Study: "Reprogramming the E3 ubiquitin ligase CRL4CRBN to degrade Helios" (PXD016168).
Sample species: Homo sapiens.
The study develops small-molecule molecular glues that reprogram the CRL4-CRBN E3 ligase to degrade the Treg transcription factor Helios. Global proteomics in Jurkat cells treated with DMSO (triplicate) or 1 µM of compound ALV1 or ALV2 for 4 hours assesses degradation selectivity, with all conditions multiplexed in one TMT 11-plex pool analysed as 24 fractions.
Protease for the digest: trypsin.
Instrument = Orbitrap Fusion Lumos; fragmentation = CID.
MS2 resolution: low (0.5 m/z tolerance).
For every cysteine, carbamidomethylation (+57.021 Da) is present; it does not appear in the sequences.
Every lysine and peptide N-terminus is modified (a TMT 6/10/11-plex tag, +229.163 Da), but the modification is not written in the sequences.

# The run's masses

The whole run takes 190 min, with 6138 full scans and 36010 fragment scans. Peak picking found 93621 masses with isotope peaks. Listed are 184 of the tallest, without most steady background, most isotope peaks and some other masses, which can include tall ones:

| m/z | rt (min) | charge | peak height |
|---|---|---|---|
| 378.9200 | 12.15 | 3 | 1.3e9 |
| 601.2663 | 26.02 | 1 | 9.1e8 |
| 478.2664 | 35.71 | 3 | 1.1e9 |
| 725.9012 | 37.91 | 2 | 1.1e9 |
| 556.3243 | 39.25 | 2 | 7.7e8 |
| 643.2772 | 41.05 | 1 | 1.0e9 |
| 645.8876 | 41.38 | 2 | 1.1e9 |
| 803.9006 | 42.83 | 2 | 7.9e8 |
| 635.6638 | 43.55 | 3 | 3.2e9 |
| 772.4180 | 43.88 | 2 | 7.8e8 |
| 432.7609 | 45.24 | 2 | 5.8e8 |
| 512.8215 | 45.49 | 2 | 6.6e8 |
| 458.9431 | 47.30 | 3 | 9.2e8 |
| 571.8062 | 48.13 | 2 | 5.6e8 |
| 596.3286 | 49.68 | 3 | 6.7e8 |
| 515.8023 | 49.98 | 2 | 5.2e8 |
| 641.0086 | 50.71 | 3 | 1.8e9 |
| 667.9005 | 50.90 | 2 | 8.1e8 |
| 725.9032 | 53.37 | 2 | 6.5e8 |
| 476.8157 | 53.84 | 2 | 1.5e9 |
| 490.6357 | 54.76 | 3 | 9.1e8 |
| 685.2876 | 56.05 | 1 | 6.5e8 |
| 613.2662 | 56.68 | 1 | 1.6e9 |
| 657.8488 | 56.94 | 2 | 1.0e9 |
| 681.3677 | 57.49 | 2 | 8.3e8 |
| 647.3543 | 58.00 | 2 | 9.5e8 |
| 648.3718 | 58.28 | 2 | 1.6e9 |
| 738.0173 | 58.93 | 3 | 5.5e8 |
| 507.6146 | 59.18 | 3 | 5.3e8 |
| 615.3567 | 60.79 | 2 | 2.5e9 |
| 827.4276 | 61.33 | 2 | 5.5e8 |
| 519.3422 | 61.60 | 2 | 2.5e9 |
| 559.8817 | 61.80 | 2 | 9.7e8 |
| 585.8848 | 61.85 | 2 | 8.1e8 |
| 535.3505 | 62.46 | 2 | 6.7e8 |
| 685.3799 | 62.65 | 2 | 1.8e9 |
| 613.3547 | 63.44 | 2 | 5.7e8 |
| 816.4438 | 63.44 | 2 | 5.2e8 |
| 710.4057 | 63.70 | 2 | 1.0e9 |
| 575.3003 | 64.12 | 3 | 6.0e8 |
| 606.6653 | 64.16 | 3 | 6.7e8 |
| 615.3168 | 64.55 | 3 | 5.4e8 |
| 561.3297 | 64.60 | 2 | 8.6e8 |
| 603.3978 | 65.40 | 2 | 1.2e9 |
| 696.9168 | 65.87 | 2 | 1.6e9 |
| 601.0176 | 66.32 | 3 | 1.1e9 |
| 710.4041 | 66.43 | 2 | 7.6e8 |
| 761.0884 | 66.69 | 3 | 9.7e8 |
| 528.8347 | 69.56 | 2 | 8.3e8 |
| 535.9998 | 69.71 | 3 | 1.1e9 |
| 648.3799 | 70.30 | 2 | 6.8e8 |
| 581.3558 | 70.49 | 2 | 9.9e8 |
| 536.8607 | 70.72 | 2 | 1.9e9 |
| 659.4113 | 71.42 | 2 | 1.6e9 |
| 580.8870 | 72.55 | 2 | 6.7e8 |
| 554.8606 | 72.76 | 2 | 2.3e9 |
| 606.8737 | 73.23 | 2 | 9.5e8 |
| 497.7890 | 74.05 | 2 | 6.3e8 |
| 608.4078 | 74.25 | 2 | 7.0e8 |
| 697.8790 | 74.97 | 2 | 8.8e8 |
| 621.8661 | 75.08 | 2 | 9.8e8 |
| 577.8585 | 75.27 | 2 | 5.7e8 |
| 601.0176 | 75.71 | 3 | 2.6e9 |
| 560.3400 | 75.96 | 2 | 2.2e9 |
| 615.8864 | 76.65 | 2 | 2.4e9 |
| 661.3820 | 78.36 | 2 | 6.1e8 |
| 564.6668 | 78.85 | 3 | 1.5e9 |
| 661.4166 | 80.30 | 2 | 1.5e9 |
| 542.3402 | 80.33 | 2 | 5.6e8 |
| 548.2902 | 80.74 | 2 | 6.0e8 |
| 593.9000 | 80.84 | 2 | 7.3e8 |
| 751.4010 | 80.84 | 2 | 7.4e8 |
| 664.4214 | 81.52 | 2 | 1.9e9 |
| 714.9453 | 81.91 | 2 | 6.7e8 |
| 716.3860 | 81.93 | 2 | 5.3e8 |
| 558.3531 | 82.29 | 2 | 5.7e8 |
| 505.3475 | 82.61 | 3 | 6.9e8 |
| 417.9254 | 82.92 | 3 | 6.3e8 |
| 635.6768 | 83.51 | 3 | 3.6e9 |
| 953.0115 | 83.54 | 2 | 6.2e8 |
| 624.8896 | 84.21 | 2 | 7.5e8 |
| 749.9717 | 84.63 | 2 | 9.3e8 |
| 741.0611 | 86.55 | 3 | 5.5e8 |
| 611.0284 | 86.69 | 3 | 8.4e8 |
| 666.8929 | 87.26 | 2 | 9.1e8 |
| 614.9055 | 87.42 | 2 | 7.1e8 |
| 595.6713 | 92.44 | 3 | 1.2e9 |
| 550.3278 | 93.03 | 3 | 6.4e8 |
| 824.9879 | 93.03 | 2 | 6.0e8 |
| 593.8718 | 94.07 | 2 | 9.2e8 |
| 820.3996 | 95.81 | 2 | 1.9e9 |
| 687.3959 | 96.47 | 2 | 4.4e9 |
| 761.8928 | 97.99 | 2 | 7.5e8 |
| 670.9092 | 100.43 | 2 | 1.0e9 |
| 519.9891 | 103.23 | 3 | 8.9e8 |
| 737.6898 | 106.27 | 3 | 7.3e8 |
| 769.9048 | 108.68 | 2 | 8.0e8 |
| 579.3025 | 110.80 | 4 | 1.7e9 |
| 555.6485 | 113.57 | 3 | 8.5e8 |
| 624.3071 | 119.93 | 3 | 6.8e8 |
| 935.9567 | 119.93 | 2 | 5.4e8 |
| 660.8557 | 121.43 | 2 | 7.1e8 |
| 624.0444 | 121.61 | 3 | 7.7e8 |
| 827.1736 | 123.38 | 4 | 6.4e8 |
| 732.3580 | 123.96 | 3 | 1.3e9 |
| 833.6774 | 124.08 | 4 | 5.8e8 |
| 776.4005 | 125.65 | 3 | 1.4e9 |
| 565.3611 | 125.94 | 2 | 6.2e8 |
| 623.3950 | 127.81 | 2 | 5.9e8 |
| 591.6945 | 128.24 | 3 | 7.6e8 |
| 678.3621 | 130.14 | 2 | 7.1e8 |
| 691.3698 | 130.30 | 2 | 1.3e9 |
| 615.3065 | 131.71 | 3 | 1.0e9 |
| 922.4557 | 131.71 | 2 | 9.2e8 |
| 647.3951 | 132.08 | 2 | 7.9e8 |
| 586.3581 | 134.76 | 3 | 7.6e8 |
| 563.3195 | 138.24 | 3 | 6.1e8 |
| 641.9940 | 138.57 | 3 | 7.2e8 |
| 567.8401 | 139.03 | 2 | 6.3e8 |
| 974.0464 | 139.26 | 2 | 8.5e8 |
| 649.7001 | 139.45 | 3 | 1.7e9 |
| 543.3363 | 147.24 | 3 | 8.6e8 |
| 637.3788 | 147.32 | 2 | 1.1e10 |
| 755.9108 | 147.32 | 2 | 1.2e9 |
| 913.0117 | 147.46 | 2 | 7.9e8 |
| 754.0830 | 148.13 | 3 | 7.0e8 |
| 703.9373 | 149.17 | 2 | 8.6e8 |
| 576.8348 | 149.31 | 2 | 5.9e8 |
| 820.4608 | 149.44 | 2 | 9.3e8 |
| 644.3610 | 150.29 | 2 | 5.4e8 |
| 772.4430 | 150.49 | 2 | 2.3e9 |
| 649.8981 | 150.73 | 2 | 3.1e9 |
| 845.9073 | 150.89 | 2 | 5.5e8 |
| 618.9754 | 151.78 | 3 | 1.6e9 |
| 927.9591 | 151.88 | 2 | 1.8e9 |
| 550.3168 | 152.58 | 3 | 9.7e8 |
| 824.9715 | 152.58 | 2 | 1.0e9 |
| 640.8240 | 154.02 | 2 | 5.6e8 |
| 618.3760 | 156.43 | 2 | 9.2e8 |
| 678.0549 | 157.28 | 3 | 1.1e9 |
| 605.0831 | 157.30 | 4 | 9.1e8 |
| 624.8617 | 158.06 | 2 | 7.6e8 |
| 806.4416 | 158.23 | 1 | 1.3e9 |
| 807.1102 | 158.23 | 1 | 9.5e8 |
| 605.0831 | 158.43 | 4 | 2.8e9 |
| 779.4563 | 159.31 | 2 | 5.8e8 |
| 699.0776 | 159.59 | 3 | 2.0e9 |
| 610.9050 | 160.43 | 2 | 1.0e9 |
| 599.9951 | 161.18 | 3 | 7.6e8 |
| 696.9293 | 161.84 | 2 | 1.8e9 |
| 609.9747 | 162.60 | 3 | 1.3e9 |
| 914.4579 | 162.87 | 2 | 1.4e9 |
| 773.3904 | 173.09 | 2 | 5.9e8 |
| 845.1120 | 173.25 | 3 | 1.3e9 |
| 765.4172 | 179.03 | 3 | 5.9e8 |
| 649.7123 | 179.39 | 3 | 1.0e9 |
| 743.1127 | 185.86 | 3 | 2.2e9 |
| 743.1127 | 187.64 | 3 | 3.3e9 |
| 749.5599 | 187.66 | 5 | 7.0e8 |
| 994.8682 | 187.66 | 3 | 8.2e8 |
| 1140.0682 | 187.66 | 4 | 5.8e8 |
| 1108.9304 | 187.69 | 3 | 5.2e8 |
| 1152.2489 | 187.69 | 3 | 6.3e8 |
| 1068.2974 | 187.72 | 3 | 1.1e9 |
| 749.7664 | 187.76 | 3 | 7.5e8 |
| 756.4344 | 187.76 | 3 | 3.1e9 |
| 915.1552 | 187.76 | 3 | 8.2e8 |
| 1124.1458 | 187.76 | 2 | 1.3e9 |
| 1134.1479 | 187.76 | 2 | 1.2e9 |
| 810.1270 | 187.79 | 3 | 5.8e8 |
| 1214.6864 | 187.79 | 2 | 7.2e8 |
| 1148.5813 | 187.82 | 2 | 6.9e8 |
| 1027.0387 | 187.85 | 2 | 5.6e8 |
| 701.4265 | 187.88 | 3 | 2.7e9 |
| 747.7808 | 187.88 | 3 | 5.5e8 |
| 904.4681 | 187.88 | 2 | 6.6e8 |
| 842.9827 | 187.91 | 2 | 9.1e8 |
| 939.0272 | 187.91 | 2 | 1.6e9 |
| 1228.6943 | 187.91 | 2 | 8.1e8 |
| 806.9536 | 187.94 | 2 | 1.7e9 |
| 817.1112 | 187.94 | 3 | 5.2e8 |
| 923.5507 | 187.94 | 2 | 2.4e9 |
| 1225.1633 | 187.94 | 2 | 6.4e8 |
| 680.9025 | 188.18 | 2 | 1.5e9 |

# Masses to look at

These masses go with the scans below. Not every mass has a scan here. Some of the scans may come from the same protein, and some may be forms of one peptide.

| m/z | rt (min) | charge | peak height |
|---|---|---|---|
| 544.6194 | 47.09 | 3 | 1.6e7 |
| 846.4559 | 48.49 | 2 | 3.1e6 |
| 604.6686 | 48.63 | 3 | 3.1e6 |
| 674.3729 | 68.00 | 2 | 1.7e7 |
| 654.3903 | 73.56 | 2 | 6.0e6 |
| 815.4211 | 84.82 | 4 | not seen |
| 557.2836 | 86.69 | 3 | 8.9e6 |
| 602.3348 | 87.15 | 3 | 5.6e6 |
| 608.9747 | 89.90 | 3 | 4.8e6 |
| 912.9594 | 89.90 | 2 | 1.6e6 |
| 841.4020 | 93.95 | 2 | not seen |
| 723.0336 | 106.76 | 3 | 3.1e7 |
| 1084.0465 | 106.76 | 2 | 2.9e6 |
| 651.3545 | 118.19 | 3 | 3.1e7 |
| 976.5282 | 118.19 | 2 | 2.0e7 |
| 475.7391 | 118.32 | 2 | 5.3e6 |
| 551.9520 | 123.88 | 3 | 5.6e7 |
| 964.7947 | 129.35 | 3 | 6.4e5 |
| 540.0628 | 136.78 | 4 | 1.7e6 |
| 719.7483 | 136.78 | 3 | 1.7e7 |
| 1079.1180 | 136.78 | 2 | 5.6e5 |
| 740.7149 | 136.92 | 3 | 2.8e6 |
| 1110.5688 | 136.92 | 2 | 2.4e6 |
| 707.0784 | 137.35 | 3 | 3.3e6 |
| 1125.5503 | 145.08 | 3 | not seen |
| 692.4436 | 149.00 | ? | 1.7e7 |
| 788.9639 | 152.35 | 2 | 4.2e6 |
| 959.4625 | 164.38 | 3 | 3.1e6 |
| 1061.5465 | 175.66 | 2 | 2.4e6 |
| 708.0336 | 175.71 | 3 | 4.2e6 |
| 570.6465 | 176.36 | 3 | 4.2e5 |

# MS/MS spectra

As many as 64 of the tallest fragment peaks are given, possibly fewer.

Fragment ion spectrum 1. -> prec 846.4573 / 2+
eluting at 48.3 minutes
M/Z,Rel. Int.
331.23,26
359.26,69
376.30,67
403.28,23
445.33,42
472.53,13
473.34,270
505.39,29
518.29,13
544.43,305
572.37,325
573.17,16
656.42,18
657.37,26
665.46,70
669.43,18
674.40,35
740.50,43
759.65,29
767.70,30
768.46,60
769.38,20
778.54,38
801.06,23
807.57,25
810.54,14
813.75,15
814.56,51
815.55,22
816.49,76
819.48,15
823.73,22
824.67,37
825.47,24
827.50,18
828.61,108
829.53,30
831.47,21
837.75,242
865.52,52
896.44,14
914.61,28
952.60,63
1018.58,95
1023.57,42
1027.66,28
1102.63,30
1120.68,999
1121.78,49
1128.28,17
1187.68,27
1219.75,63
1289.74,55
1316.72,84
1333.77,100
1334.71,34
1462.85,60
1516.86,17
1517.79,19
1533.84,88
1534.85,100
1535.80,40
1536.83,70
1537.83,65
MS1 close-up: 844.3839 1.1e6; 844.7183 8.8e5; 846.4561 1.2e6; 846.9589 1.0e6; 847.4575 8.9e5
What it could be:
1. ENVPASSLCEK (prob. 0.99)
Protein: DNA polymerase kappa (POLK, Q9UBT6)
Labelled peaks: 331.23 = a1; 359.26 = b1; 376.30 = y1; 445.33 = a2; 473.34 = b2; 505.39 = y2; 544.43 = a3; 572.37 = b3; 665.46 = y3; 669.43 = b4; 740.50 = b5; 778.54 = y4; 810.54 = b6-NH3; 827.50 = b6; 837.75 = precursor-H2O(2+); 865.52 = y5; 914.61 = b7; 952.60 = y6; 1023.57 = y7; 1027.66 = b8; 1102.63 = y8-H2O; 1120.68 = y8; 1121.78 = y8+i; 1187.68 = b9; 1219.75 = y9; 1316.72 = b10; 1333.77 = y10; 1334.71 = y10+i

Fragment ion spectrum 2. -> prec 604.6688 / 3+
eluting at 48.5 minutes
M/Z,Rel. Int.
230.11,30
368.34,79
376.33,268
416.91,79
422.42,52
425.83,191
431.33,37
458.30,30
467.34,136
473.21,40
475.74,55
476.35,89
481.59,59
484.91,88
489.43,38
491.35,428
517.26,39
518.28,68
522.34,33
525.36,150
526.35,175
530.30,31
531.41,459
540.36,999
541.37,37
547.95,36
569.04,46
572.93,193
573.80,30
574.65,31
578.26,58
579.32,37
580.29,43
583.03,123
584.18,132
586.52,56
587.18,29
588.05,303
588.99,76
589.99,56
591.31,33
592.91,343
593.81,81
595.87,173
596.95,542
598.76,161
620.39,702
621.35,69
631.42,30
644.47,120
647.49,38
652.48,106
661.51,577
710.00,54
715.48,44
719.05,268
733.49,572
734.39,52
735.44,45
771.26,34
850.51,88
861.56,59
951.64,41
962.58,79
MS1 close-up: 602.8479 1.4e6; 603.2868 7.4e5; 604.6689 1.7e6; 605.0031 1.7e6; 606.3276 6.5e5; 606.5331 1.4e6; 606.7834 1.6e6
What it could be:
1. GHTPLDTQLEDK (prob. 0.99)
Protein: Centriolin (CNTRL, Q7Z7A1)
Labelled peaks: 376.33 = y1; 425.83 = b6(2+); 431.33 = y5(2+); 467.34 = b7-H2O(2+); 476.35 = b7(2+); 491.35 = y2; 525.36 = b3; 531.41 = b8-H2O(2+); 540.36 = b8(2+); 588.05 = b9-H2O(2+); 595.87 = y8(2+); 596.95 = b9(2+); 598.76 = precursor-H2O(3+); 620.39 = y3; 621.35 = y3+i; 644.47 = y9(2+); 652.48 = b10-H2O(2+); 661.51 = b10(2+); 715.48 = y4-H2O; 719.05 = b11(2+); 733.49 = y4; 734.39 = y4+i; 850.51 = b6; 861.56 = y5; 951.64 = b7; 962.58 = y6

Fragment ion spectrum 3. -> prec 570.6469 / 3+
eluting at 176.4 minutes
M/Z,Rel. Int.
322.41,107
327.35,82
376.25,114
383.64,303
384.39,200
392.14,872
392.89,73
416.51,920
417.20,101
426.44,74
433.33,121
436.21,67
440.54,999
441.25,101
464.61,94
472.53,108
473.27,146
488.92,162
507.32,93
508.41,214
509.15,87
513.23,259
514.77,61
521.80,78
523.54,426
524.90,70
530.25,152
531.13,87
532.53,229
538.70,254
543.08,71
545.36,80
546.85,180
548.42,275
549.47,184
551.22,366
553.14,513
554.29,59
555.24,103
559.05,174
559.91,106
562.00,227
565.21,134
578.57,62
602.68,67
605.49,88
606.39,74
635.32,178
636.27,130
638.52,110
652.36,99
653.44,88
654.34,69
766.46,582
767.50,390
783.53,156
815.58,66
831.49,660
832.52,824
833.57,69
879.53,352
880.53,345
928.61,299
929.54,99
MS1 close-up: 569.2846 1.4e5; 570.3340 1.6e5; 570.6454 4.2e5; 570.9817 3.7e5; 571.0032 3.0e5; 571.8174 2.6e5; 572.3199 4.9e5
What it could be:
1. EFM(+15.99)ILPVGAANFR (prob. 0.99)
Protein: Alpha-enolase (ENO1, P06733)
Labelled peaks: 322.41 = y2; 416.51 = y8(2+); 436.21 = y3; 488.92 = b6(2+); 507.32 = y4; 538.70 = b7(2+); 635.32 = y6 or b3-H2O; 766.46 = b4; 831.49 = y8; 879.53 = b5

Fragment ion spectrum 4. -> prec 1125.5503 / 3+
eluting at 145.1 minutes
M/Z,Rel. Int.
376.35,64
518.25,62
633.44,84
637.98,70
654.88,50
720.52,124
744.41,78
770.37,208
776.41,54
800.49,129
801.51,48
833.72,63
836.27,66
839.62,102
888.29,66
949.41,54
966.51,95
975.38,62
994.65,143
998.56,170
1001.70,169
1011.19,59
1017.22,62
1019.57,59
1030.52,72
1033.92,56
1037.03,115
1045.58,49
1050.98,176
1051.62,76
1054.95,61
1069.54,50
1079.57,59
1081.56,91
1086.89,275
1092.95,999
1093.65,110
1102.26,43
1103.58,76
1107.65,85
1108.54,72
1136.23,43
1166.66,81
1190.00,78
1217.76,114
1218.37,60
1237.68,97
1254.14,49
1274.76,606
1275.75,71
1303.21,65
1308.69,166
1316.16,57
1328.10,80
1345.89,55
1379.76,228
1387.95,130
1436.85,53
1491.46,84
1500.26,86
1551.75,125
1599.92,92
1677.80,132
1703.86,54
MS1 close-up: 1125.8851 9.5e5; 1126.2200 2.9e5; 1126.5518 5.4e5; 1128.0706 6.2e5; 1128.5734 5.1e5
What it could be:
1. AHCGDPVSLAAAGDGS(+79.97)PDIGPTGELSGSLK (prob. 0.98)
Protein: FYVE, RhoGEF and PH domain-containing protein 3 (FGD3, Q5JSP0)
Labelled peaks: 376.35 = y1; 633.44 = y4; 637.98 = y11(2+); 654.88 = b11(2+); 720.52 = y5; 770.37 = b5; 776.41 = b14(2+); 800.49 = y14(2+); 833.72 = y6; 839.62 = b16-H3PO4(2+); 966.51 = b7; 994.65 = b18(2+); 998.56 = y18(2+); 1001.70 = y8-H2O; 1019.57 = y8; 1030.52 = b20-H3PO4(2+); 1033.92 = y19(2+); 1050.98 = b19(2+); 1069.54 = y20(2+); 1092.95 = precursor-H3PO4(3+); 1103.58 = y9-NH3; 1166.66 = b9; 1217.76 = y10; 1237.68 = b10; 1274.76 = y11; 1275.75 = y11+i; 1303.21 = y25(2+); 1308.69 = b11; 1328.10 = b25(2+); 1379.76 = b12; 1387.95 = y12; 1436.85 = b13; 1491.46 = b29-H2O(2+); 1500.26 = b29(2+); 1551.75 = b14; 1599.92 = y14; 1677.80 = b16-H3PO4

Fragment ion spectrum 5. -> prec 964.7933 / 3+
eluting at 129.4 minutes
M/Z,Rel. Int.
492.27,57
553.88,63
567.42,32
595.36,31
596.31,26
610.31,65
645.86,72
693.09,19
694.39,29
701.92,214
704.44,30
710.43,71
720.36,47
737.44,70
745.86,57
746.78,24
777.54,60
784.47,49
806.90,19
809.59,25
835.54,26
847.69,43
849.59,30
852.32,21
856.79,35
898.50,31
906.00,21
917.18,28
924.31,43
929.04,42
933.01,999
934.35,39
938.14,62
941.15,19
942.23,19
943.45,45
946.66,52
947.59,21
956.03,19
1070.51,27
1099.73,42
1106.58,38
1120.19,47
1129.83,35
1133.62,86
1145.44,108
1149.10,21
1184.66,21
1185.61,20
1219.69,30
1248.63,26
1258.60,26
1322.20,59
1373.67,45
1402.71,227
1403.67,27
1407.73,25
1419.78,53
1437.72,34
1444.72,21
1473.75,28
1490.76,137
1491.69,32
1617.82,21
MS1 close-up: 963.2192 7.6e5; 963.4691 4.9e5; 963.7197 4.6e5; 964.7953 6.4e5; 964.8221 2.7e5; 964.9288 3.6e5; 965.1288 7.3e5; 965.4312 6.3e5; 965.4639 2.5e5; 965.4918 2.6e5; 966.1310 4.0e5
What it could be:
1. NSPGTYQELAEAPGDPQWM(+15.99)ETIGR (prob. 0.90)
Protein: Carabin (TBC1D10C, Q8IV04)
Labelled peaks: 701.92 = y12(2+); 704.44 = y6-H2O; 849.59 = b6; 929.04 = b16(2+); 1106.58 = b8; 1133.62 = y9; 1145.44 = y20-H2O(2+); 1219.69 = b9; 1248.63 = y10; 1402.71 = y12; 1403.67 = y12+i; 1419.78 = b11; 1473.75 = y13; 1490.76 = b12; 1491.69 = b12+i

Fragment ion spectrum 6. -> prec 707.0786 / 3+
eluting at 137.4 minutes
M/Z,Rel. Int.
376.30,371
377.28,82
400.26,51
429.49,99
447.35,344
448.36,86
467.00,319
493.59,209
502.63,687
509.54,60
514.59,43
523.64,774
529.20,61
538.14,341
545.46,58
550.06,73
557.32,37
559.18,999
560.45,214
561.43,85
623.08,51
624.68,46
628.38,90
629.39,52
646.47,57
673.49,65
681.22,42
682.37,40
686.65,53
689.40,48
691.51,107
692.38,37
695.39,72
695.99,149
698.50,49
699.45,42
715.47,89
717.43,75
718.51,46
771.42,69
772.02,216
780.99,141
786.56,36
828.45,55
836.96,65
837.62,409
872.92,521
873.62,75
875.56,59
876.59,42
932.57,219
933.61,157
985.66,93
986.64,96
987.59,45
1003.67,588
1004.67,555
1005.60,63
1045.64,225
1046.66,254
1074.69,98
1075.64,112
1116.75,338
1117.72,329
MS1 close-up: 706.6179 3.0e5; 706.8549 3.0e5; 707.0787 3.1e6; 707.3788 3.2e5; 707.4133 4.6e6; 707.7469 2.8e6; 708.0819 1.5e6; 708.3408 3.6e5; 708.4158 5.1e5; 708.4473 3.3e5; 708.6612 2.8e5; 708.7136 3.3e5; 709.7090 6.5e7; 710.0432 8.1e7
What it could be:
1. TTLTASAGIAPNTMLAK (prob. 0.99)
Protein: DNA polymerase kappa (POLK, Q9UBT6)
Labelled peaks: 376.30 = y1; 377.28 = y1+i; 447.35 = y2; 448.36 = y2+i; 467.00 = b8(2+); 502.63 = y7(2+); 523.64 = b9(2+); 538.14 = y8(2+); 545.46 = b3; 559.18 = b10(2+); 560.45 = y3; 561.43 = y3+i; 623.08 = y10(2+); 628.38 = b4-H2O; 646.47 = b4; 673.49 = y4-H2O; 691.51 = y4; 692.38 = y4+i; 717.43 = b5; 771.42 = b14-H2O(2+); 786.56 = b6-H2O; 836.96 = b15(2+); 872.92 = b16(2+); 875.56 = b7; 876.59 = b7+i; 932.57 = b8; 933.61 = b8+i; 985.66 = y7-H2O; 986.64 = y7-NH3; 987.59 = y7-NH3+i; 1003.67 = y7; 1045.64 = b9; 1074.69 = y8; 1116.75 = b10

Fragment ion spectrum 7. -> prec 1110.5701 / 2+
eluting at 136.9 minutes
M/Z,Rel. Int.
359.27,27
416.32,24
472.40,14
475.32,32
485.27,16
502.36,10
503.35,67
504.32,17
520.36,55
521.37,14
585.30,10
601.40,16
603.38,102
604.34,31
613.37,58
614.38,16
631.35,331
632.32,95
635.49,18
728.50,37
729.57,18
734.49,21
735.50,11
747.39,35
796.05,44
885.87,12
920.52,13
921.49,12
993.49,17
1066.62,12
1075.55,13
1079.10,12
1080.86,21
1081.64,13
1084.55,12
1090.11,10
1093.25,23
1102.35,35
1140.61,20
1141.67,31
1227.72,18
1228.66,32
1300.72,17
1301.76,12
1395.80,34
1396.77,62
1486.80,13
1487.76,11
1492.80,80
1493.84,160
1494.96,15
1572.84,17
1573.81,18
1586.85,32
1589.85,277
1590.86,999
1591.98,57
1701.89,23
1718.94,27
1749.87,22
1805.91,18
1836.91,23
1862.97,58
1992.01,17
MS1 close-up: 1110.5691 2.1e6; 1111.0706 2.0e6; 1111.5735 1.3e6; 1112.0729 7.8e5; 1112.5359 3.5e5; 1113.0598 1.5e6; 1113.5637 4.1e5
What it could be:
1. EGSQPPPASGYWVYSPIR (prob. 0.99)
Protein: Centriolin (CNTRL, Q7Z7A1)
Labelled peaks: 359.27 = b1; 416.32 = b2; 475.32 = a3; 485.27 = b3-H2O; 503.35 = b3; 504.32 = b3+i; 603.38 = a4; 613.37 = b4-H2O; 631.35 = b4; 632.32 = b4+i; 728.50 = b5; 729.57 = b5+i; 734.49 = y6; 735.50 = y6+i; 920.52 = y7; 1140.61 = y9; 1300.72 = b11; 1301.76 = b11+i; 1395.80 = y12; 1486.80 = b12; 1487.76 = b12+i; 1492.80 = y13; 1589.85 = y14

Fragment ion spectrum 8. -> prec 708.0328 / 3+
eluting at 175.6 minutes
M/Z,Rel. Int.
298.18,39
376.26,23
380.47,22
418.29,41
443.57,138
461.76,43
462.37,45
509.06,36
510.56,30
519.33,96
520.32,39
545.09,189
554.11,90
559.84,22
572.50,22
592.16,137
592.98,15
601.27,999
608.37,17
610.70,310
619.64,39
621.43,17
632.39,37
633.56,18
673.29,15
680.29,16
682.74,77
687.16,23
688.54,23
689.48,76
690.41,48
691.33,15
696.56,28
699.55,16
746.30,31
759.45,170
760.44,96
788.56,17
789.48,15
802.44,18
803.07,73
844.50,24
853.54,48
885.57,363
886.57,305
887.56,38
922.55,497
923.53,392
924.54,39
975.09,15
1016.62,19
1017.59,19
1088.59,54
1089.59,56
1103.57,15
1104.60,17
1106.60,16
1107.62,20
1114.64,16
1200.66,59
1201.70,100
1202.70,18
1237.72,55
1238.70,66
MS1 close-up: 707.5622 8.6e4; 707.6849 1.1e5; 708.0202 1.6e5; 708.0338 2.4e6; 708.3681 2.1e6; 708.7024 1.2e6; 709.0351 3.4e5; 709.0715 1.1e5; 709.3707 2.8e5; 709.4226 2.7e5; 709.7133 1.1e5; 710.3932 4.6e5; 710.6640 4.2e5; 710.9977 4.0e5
What it could be:
1. TIDEAYPSMPVGITGWR (prob. 0.99)
Protein: Translation initiation factor IF-2, mitochondrial (MTIF2, P46199)
Labelled peaks: 418.29 = y3; 443.57 = y8(2+); 509.06 = y9(2+); 519.33 = y4; 520.32 = y4+i; 545.09 = b8-H2O(2+); 554.11 = b8(2+); 592.16 = y11-H2O(2+); 601.27 = y11(2+); 610.70 = b9-H2O(2+); 632.39 = y5; 633.56 = y5+i; 688.54 = b4; 689.48 = y6; 759.45 = b5; 760.44 = b5+i; 885.57 = y8; 922.55 = b6; 1016.62 = y9; 1088.59 = b8-H2O; 1106.60 = b8; 1200.66 = y11; 1237.72 = b9

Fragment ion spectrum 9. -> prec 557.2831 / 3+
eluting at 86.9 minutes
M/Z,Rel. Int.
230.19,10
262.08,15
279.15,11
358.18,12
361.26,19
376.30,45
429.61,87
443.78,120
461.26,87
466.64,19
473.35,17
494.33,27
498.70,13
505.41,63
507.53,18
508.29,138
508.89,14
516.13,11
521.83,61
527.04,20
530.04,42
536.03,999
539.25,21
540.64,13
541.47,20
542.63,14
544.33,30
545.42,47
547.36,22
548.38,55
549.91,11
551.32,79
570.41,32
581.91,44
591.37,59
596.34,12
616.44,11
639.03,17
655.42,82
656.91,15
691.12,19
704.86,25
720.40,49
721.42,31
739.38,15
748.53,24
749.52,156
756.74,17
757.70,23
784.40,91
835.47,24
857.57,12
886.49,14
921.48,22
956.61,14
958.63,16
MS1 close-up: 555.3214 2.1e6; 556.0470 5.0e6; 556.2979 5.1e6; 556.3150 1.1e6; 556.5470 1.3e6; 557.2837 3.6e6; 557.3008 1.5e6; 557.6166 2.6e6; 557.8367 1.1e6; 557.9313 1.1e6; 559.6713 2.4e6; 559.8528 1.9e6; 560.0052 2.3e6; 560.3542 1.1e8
What it could be:
1. QFPFHEM(+15.99)FVSR (prob. 0.99)
Protein: TBC1 domain family member 10A (TBC1D10A, Q9BXI6)
Labelled peaks: 443.78 = b5(2+); 461.26 = y7(2+); 505.41 = b2; 508.29 = y4 or b6(2+); 581.91 = b7(2+); 655.42 = y5; 704.86 = b9(2+); 748.53 = b10(2+); 749.52 = b4; 784.40 = y6; 921.48 = y7

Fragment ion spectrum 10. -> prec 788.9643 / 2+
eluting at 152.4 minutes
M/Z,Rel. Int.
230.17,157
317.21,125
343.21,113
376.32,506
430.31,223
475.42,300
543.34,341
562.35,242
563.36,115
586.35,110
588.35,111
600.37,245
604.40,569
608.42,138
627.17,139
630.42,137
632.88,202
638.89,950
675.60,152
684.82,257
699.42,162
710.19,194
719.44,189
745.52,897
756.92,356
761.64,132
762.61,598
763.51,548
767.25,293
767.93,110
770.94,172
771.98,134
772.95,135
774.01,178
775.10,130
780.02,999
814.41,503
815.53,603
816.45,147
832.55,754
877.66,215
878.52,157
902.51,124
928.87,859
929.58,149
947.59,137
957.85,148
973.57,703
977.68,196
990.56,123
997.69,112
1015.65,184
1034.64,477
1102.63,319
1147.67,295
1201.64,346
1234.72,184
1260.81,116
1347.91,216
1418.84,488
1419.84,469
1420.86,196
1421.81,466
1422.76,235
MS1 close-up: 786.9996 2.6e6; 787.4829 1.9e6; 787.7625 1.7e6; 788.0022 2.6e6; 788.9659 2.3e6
What it could be:
1. SLLSN(+0.98)LDEVK (prob. 0.99)
Protein: Programmed cell death 6-interacting protein (PDCD6IP, Q8WUM4)
Labelled peaks: 317.21 = b1; 376.32 = y1; 430.31 = b2; 475.42 = y2; 543.34 = b3; 586.35 = y3-H2O; 604.40 = y3; 630.42 = b4; 719.44 = y4; 745.52 = b5; 780.02 = precursor-H2O(2+); 815.53 = y5-NH3; 816.45 = y5-NH3+i; 832.55 = y5; 929.58 = y6-H2O; 947.59 = y6; 973.57 = b7; 1034.64 = y7; 1102.63 = b8; 1147.67 = y8; 1201.64 = b9; 1260.81 = y9

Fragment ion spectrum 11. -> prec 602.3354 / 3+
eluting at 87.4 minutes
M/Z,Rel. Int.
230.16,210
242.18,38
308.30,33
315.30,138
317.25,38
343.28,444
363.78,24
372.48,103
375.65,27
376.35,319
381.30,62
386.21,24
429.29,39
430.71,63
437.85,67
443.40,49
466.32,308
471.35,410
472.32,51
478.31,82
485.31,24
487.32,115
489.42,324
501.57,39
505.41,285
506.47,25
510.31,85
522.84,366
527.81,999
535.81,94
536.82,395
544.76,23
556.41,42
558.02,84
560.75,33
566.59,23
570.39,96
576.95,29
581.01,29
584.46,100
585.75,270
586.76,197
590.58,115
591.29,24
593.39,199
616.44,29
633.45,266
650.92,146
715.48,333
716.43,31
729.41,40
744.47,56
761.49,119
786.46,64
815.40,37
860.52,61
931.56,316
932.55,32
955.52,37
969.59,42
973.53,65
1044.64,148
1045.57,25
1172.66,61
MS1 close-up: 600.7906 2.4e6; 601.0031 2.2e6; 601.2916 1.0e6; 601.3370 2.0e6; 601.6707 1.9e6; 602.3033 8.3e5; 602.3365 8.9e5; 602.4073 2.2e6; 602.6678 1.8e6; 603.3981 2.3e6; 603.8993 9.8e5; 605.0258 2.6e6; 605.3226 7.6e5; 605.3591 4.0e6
What it could be:
1. LQEEMALQQEK (prob. 0.99)
Protein: Centriolin (CNTRL, Q7Z7A1)
Labelled peaks: 315.30 = a1; 317.25 = y3(2+); 343.28 = b1; 376.35 = y1; 381.30 = y4(2+); 430.71 = b5(2+); 437.85 = y5(2+); 443.40 = a2; 466.32 = b6(2+); 471.35 = b2; 472.32 = b2+i; 487.32 = y2-H2O; 505.41 = y2; 506.47 = y2+i; 522.84 = b7(2+); 616.44 = y3-NH3; 633.45 = y3; 650.92 = b9(2+); 715.48 = b10(2+); 729.41 = b4; 744.47 = y4-NH3; 761.49 = y4; 860.52 = b5; 931.56 = b6; 932.55 = b6+i; 1044.64 = b7; 1045.57 = b7+i; 1172.66 = b8

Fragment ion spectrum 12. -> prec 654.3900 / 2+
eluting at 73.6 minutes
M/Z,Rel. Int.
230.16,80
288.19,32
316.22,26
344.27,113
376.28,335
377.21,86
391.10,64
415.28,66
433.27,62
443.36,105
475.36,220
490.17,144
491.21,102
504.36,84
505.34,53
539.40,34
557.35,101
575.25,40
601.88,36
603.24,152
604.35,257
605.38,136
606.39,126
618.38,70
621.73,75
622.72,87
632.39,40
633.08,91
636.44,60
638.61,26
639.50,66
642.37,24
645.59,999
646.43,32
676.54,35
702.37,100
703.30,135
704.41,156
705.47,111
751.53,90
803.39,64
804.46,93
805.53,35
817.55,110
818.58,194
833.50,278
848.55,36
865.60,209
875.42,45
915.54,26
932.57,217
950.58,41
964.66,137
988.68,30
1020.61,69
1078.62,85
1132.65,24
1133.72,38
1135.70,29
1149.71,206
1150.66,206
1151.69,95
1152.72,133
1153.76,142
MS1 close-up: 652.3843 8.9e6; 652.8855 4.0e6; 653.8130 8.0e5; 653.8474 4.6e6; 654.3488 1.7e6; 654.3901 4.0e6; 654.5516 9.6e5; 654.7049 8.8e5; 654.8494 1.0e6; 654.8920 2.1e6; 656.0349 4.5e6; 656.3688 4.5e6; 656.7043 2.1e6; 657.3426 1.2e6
What it could be:
1. NVNFEVK (prob. 0.99)
Protein: DNA polymerase kappa (POLK, Q9UBT6)
Labelled peaks: 316.22 = a1; 344.27 = b1; 376.28 = y1; 377.21 = y1+i; 415.28 = a2; 433.27 = y5(2+); 443.36 = b2; 475.36 = y2; 539.40 = b3-H2O; 557.35 = b3; 604.35 = y3; 605.38 = y3+i; 645.59 = precursor-H2O(2+); 676.54 = a4; 704.41 = b4; 751.53 = y4; 833.50 = b5; 848.55 = y5-NH3; 865.60 = y5; 915.54 = b6-NH3; 932.57 = b6; 964.66 = y6

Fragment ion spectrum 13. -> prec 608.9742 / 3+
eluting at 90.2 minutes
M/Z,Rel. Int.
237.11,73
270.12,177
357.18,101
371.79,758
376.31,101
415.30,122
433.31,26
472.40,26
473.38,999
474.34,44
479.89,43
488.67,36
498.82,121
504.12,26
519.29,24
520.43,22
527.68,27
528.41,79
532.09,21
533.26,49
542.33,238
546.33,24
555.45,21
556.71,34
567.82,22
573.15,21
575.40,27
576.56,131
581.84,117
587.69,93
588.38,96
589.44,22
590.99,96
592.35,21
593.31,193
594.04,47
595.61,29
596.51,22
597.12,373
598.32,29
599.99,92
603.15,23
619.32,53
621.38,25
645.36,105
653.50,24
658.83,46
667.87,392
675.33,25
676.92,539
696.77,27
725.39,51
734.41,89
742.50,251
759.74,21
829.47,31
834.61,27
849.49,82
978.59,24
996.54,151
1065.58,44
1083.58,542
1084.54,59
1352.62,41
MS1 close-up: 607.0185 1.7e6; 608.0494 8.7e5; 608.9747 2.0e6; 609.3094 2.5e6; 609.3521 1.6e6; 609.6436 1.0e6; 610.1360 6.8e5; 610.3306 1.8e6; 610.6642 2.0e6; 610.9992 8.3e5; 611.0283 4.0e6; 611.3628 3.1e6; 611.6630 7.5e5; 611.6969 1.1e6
What it could be:
1. FDELDM(+15.99)SPGDPK (prob. 0.99)
Protein: TBC1 domain family member 10A (TBC1D10A, Q9BXI6)
Labelled peaks: 371.79 = y5(2+); 376.31 = y1; 415.30 = y6(2+); 473.38 = y2; 479.89 = y7-H2O(2+); 498.82 = b6(2+); 533.26 = b7-H2O(2+); 542.33 = b7(2+); 546.33 = y8(2+); 581.84 = b8-H2O(2+); 588.38 = y3; 589.44 = y3+i; 590.99 = b8(2+); 593.31 = a3; 619.32 = b9(2+); 621.38 = b3; 645.36 = y4; 676.92 = b10(2+); 734.41 = b4; 742.50 = y5; 829.47 = y6; 849.49 = b5; 996.54 = b6; 1065.58 = b7-H2O; 1083.58 = b7; 1084.54 = b7+i; 1352.62 = b10

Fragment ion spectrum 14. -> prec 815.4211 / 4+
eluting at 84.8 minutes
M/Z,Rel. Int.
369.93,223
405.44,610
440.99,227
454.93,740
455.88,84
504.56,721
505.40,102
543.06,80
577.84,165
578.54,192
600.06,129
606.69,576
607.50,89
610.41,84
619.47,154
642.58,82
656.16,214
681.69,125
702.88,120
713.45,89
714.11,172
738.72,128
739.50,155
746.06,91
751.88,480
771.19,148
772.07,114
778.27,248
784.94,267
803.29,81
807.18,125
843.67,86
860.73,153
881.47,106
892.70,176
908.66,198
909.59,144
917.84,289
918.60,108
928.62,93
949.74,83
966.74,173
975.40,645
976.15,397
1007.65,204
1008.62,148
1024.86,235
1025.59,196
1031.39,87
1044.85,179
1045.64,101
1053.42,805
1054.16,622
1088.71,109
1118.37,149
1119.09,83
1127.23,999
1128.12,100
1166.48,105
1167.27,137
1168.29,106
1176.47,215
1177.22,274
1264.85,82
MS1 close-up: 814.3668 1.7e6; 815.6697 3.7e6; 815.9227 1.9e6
What it could be:
1. HQDQAVVFGVDDNQDYNRPVINEK (prob. 0.99)
Protein: a variant or close relative of Centrosomal protein of 170 kDa (CEP170, Q5SW79)
Labelled peaks: 369.93 = b4(2+); 405.44 = b5(2+); 454.93 = b6(2+); 504.56 = b7(2+); 543.06 = y7(2+); 577.84 = b8(2+); 600.06 = y8(2+); 606.69 = b9(2+); 610.41 = b3; 619.47 = y3; 713.45 = b11(2+); 771.19 = b12(2+); 908.66 = b6 or y13-H2O(2+); 917.84 = y13(2+); 928.62 = y6; 949.74 = b15(2+); 975.40 = y14(2+); 1007.65 = b7; 1008.62 = b7+i; 1024.86 = y15(2+); 1053.42 = y16(2+); 1176.47 = y18(2+)

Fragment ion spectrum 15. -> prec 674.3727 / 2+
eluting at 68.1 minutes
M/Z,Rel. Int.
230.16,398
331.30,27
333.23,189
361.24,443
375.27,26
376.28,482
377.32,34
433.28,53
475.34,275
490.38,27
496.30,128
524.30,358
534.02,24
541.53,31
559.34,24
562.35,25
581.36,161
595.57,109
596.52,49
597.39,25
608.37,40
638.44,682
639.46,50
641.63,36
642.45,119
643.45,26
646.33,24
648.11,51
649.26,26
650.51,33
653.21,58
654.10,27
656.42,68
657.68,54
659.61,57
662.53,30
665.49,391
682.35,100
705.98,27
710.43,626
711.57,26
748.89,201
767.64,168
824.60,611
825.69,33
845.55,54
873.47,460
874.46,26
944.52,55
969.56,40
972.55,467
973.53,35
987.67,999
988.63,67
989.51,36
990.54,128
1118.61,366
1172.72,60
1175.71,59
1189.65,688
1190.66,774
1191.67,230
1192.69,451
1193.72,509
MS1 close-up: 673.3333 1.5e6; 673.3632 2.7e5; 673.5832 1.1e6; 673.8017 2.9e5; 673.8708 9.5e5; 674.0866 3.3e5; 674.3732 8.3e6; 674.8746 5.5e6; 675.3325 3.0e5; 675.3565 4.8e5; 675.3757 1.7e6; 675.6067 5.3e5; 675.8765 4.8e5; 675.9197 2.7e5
What it could be:
1. MYGEYVK (prob. 0.99)
Protein: FYVE, RhoGEF and PH domain-containing protein 3 (FGD3, Q5JSP0) (or a close relative)
Labelled peaks: 333.23 = a1; 361.24 = b1; 376.28 = y1; 377.32 = y1+i; 475.34 = y2; 496.30 = a2; 524.30 = b2; 581.36 = b3; 638.44 = y3; 639.46 = y3+i; 665.49 = precursor-H2O(2+); 682.35 = a4; 710.43 = b4; 711.57 = b4+i; 767.64 = y4; 824.60 = y5; 825.69 = y5+i; 845.55 = a5; 873.47 = b5; 874.46 = b5+i; 944.52 = a6; 969.56 = y6-H2O; 972.55 = b6; 973.53 = b6+i; 987.67 = y6; 988.63 = y6+i

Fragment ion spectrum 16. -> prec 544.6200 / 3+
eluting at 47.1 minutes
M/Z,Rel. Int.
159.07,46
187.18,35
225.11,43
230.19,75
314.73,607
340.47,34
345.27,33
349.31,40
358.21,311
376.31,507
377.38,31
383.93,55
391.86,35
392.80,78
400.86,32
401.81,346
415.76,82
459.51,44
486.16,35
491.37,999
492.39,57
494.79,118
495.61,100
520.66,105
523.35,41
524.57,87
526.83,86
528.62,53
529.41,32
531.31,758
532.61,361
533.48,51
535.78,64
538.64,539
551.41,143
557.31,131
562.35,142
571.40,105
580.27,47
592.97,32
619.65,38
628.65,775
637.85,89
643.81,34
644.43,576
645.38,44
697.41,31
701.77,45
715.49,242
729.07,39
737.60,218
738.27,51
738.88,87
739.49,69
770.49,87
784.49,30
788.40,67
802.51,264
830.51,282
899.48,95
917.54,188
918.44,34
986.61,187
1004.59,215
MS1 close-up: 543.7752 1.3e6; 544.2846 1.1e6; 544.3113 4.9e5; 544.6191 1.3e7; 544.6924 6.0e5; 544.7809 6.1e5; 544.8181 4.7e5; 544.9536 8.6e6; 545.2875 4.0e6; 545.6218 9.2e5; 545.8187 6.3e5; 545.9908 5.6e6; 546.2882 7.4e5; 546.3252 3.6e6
What it could be:
1. DADLWSSHDK (prob. 0.99)
Protein: Serine hydroxymethyltransferase, cytosolic (SHMT1, P34896)
Labelled peaks: 159.07 = immonium W; 314.73 = y3(2+); 345.27 = b1; 358.21 = y4(2+) or y1-H2O; 376.31 = y1; 377.38 = y1+i; 392.80 = y5-H2O(2+); 401.81 = y5(2+); 415.76 = b5(2+); 459.51 = b6(2+); 491.37 = y2; 492.39 = y2+i; 494.79 = y6(2+); 531.31 = b3; 538.64 = precursor-H2O(3+); 551.41 = y7(2+); 562.35 = b8-H2O(2+); 571.40 = b8(2+); 628.65 = b9(2+) or y3; 644.43 = b4 or y9(2+); 697.41 = y4-H2O; 715.49 = y4; 784.49 = y5-H2O; 802.51 = y5; 830.51 = b5; 899.48 = b6-H2O; 917.54 = b6; 918.44 = b6+i; 986.61 = b7-H2O; 1004.59 = b7

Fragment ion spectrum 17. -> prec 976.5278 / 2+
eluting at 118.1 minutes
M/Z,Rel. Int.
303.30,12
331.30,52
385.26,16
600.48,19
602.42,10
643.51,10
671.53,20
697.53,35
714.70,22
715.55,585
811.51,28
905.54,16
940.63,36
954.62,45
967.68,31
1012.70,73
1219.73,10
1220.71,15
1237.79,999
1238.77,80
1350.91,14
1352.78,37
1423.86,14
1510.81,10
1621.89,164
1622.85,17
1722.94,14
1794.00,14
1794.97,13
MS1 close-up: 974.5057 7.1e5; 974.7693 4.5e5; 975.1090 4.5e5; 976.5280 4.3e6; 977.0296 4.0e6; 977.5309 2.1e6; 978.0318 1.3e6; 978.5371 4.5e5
What it could be:
1. TPTADPQPSLLCGPLR (prob. 0.99)
Protein: FYVE, RhoGEF and PH domain-containing protein 3 (FGD3, Q5JSP0)
Labelled peaks: 303.30 = a1; 331.30 = b1; 600.48 = b4; 602.42 = y5; 715.55 = y6; 940.63 = b7; 967.68 = precursor-H2O(2+); 1012.70 = y9; 1237.79 = y11; 1238.77 = y11+i; 1350.91 = b11; 1352.78 = y12; 1423.86 = y13; 1510.81 = b12; 1621.89 = y15; 1622.85 = y15+i

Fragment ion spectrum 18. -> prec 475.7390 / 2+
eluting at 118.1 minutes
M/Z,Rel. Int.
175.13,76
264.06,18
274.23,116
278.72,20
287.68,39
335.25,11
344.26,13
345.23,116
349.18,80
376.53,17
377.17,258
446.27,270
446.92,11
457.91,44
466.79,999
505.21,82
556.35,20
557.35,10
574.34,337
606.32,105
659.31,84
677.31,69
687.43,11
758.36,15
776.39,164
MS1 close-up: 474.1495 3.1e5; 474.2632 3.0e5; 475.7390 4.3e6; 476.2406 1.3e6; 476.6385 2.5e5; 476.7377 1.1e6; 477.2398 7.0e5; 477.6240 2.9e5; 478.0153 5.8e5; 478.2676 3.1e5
What it could be: no confident match

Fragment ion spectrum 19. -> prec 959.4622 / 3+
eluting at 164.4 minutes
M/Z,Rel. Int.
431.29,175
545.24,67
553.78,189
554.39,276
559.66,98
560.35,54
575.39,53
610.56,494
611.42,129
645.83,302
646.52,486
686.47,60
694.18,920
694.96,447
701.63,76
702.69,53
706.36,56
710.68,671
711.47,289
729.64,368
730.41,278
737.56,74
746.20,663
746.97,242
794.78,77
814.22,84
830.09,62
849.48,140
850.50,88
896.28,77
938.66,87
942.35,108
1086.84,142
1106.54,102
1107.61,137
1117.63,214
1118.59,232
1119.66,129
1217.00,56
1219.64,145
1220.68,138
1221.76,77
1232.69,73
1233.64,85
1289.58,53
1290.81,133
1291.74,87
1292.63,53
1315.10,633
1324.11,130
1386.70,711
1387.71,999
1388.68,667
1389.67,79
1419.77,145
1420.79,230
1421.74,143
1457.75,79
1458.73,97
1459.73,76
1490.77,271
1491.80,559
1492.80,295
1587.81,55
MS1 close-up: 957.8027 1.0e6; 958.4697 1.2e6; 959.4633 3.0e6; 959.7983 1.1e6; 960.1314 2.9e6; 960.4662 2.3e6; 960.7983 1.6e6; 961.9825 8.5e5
Compared with scan 5, the neutral mass is about 15.99 Da lighter. Recurring here: that scan's b6, b8, b9, b11 and b12. Shifted by that mass, divided by the ion's charge: scan 5's y9 to 1117.63, y10 to 1232.69, y12 to 1386.70, y12(2+) to 694.18, y13 to 1457.75.
What it could be:
1. NSPGTYQELAEAPGDPQWMETIGR (prob. 0.99)
Protein: Carabin (TBC1D10C, Q8IV04)
Labelled peaks: 431.29 = b2; 553.78 = b8(2+); 575.39 = y5; 610.56 = b9(2+); 686.47 = b5; 694.18 = y12(2+); 706.36 = y6; 729.64 = y13(2+); 746.20 = b12(2+); 814.22 = b14-H2O(2+); 849.48 = b6; 850.50 = b6+i; 1106.54 = b8; 1117.63 = y9; 1219.64 = b9; 1220.68 = b9+i; 1232.69 = y10; 1289.58 = y11; 1290.81 = b10; 1291.74 = b10+i; 1386.70 = y12; 1419.77 = b11; 1457.75 = y13; 1490.77 = b12; 1587.81 = b13

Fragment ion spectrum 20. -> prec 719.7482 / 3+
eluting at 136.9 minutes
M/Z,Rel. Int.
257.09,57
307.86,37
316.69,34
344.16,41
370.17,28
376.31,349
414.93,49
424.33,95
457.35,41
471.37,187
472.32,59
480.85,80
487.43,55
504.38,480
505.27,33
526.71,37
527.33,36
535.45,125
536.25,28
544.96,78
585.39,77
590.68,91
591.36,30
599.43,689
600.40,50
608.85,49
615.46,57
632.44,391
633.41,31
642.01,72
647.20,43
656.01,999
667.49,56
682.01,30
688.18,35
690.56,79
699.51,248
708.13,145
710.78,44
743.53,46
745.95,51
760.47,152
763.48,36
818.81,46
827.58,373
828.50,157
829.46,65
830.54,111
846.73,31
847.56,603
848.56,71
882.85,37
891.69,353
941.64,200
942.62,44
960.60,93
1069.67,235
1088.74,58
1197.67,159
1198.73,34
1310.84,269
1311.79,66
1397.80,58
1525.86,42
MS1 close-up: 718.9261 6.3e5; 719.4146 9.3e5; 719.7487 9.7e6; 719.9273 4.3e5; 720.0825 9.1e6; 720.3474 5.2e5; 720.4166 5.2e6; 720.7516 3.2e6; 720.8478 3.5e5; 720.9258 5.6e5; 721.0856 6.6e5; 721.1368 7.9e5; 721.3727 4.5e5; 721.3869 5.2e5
What it could be:
1. LELENLQQISQQQK (prob. 0.99)
Protein: Centriolin (CNTRL, Q7Z7A1)
Labelled peaks: 376.31 = y1; 424.33 = y5(2+); 471.37 = b6(2+); 480.85 = y6(2+); 487.43 = y2-NH3; 504.38 = y2; 505.27 = y2+i; 535.45 = b7(2+); 544.96 = y7(2+); 585.39 = b3; 590.68 = b8-H2O(2+); 599.43 = b8(2+); 608.85 = y8(2+); 615.46 = y3-NH3; 632.44 = y3; 633.41 = y3+i; 656.01 = b9(2+); 690.56 = b10-H2O(2+); 699.51 = b10(2+); 743.53 = y4-NH3; 760.47 = y4; 763.48 = b11(2+); 827.58 = b12(2+); 830.54 = y5-NH3; 847.56 = y5; 848.56 = y5+i; 891.69 = b13(2+); 941.64 = b6; 960.60 = y6; 1069.67 = b7; 1088.74 = y7; 1197.67 = b8; 1310.84 = b9; 1397.80 = b10; 1525.86 = b11

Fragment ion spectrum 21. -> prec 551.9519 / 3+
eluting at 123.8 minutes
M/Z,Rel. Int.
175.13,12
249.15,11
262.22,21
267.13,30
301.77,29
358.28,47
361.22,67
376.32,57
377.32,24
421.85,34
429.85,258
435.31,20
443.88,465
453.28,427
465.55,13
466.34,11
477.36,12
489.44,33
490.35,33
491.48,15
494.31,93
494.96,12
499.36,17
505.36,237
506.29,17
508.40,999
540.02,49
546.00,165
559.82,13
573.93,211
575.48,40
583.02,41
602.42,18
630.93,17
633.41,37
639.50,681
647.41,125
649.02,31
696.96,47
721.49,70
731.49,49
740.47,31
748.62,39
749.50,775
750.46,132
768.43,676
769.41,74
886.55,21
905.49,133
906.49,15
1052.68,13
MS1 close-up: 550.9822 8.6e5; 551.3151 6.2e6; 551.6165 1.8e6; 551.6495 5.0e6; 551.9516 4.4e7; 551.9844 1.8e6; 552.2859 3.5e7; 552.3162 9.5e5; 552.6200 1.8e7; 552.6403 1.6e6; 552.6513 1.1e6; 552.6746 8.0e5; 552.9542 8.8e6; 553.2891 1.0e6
Relative to scan 9, the neutral mass is about 15.99 Da lighter. Recurring here: scan 9's b2, b4 and b5(2+). Shifted by that mass, divided by the ion's charge: scan 9's b7(2+) to 573.93, b9(2+) to 696.96, b10(2+) to 740.47, y5 to 639.50, y6 to 768.43.
What it could be:
1. QFPFHEMFVSR (prob. 0.99)
Protein: TBC1 domain family member 10A (TBC1D10A, Q9BXI6)
Labelled peaks: 175.13 = y1; 262.22 = y2; 358.28 = b1; 361.22 = y3; 443.88 = b5(2+); 453.28 = y7(2+); 490.35 = y4-H2O; 505.36 = b2; 506.29 = b2+i; 508.40 = y4 or b6(2+); 546.00 = precursor-H2O(3+); 573.93 = b7(2+); 575.48 = y9(2+); 602.42 = b3; 639.50 = y5; 647.41 = b8(2+); 649.02 = y10(2+); 696.96 = b9(2+); 721.49 = a4; 740.47 = b10(2+); 749.50 = b4; 750.46 = b4+i; 768.43 = y6; 769.41 = y6+i; 886.55 = b5; 905.49 = y7; 906.49 = y7+i

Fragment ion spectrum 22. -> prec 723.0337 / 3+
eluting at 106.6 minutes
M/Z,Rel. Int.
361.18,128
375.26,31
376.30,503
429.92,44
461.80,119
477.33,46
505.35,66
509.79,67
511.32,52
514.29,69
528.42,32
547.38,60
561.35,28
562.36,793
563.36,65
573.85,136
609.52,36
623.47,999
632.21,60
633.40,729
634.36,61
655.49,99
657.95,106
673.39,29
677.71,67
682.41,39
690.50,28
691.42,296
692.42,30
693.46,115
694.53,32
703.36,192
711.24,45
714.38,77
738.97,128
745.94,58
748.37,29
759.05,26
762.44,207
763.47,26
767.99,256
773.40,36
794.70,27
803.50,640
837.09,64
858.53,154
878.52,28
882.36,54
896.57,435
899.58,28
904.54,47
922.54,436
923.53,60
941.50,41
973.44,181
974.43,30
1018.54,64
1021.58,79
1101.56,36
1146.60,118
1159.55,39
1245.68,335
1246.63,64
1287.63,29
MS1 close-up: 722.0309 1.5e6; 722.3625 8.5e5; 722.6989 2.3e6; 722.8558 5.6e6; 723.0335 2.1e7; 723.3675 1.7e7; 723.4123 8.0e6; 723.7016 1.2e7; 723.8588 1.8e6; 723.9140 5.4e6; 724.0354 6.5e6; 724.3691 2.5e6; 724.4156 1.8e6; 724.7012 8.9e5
What it could be:
1. QFQPQCQVCAEWK (prob. 0.99)
Protein: Uncharacterized protein CXorf38 (CXorf38, Q8TB03)
Labelled peaks: 376.30 = y1; 461.80 = y5(2+); 477.33 = a2; 505.35 = b2; 509.79 = b6(2+); 511.32 = y6(2+); 562.36 = y2; 563.36 = y2+i; 573.85 = b7(2+); 623.47 = b8(2+); 633.40 = b3; 634.36 = b3+i; 655.49 = y8(2+); 673.39 = y3-H2O; 691.42 = y3; 692.42 = y3+i; 703.36 = b9(2+); 738.97 = b10(2+); 762.44 = y4; 763.47 = y4+i; 767.99 = y10(2+); 803.50 = b11(2+); 858.53 = b5; 896.57 = b12(2+); 904.54 = y5-H2O; 922.54 = y5; 923.53 = y5+i; 1018.54 = b6; 1021.58 = y6; 1146.60 = b7; 1245.68 = b8; 1246.63 = b8+i

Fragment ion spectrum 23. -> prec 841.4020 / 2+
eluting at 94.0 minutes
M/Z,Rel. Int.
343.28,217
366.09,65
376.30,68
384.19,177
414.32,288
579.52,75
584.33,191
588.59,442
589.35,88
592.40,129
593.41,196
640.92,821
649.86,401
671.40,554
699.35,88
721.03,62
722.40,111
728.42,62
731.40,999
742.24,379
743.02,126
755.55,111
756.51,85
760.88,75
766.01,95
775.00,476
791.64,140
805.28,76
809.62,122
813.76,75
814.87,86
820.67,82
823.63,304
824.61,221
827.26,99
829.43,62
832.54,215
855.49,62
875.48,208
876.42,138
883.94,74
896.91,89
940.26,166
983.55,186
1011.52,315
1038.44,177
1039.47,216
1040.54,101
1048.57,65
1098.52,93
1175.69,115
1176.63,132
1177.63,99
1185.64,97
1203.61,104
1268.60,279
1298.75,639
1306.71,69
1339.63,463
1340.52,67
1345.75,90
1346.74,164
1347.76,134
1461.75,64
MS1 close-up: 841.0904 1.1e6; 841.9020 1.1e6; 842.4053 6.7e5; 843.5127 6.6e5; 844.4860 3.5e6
What it could be:
1. IAPCPSQDSLYSD (prob. 0.99)
Protein: Docking protein 1 (DOK1, Q99704)
Labelled peaks: 343.28 = b1; 366.09 = y3-H2O; 384.19 = y3; 414.32 = b2; 584.33 = y5; 671.40 = b4; 699.35 = y6; 827.26 = y7; 832.54 = precursor-H2O(2+); 855.49 = b6; 983.55 = b7; 1011.52 = y9; 1098.52 = b8; 1185.64 = b9; 1268.60 = y11; 1298.75 = b10; 1339.63 = y12; 1340.52 = y12+i; 1461.75 = b11

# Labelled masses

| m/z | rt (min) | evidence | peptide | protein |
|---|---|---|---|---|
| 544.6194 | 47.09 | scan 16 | DADLWSSHDK | SHMT1 |
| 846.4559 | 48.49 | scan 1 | ENVPASSLCEK | POLK |
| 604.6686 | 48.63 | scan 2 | GHTPLDTQLEDK | CNTRL |
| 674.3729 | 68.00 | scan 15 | MYGEYVK | FGD3 (or a close relative) |
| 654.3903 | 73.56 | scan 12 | NVNFEVK | POLK |
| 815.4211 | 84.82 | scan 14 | HQDQAVVFGVDDNQDYNRPVINEK | a variant or close relative of CEP170 |
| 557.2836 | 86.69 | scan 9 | QFPFHEM(+15.99)FVSR | TBC1D10A |
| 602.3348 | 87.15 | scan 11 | LQEEMALQQEK | CNTRL |
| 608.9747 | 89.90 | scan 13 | FDELDM(+15.99)SPGDPK | TBC1D10A |
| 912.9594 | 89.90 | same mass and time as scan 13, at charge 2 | FDELDM(+15.99)SPGDPK | TBC1D10A |
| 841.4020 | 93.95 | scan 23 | IAPCPSQDSLYSD | DOK1 |
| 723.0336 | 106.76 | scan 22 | QFQPQCQVCAEWK | CXorf38 |
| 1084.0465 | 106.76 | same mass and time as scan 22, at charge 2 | QFQPQCQVCAEWK | CXorf38 |
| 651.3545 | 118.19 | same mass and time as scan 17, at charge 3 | TPTADPQPSLLCGPLR | FGD3 |
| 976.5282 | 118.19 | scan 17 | TPTADPQPSLLCGPLR | FGD3 |
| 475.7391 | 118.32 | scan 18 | unassigned | - |
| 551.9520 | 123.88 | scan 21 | QFPFHEMFVSR | TBC1D10A |
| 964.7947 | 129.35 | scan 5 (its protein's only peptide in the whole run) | NSPGTYQELAEAPGDPQWM(+15.99)ETIGR | TBC1D10C (rests on one peptide) |
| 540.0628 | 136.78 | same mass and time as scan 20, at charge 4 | LELENLQQISQQQK | CNTRL |
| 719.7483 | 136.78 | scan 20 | LELENLQQISQQQK | CNTRL |
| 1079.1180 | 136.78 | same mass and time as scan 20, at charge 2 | LELENLQQISQQQK | CNTRL |
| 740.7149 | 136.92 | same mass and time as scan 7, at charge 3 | EGSQPPPASGYWVYSPIR | CNTRL |
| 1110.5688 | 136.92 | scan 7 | EGSQPPPASGYWVYSPIR | CNTRL |
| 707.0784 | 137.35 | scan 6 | TTLTASAGIAPNTMLAK | POLK |
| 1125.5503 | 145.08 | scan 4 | AHCGDPVSLAAAGDGS(+79.97)PDIGPTGELSGSLK | FGD3 |
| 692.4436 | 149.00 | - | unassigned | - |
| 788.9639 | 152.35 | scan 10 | SLLSN(+0.98)LDEVK | PDCD6IP |
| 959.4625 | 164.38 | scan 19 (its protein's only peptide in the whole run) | NSPGTYQELAEAPGDPQWMETIGR | TBC1D10C (rests on one peptide) |
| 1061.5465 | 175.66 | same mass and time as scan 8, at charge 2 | TIDEAYPSMPVGITGWR | MTIF2 |
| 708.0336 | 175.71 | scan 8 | TIDEAYPSMPVGITGWR | MTIF2 |
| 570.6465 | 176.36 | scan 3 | EFM(+15.99)ILPVGAANFR | ENO1 |

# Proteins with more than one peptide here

- Scans 1, 6 and 12: 3 peptides of DNA polymerase kappa (POLK, Q9UBT6). These scans cover residues 305-321, 462-468 and 673-683 of its 870 residues.
- Scans 2, 7, 11 and 20: 4 peptides of Centriolin (CNTRL, Q7Z7A1). These scans cover residues 431-442, 868-878, 1189-1206 and 1738-1751 of its 2325 residues.
- Scans 4, 15 and 17: 3 peptides of FYVE, RhoGEF and PH domain-containing protein 3 (FGD3, Q5JSP0). These scans cover residues 41-70, 246-252 and 597-612 of its 725 residues. 1 of the peptides could also come from a close relative.
- Scans 9, 13 and 21: 2 peptides of TBC1 domain family member 10A (TBC1D10A, Q9BXI6). These scans cover residues 138-149 and 161-171 of its 508 residues.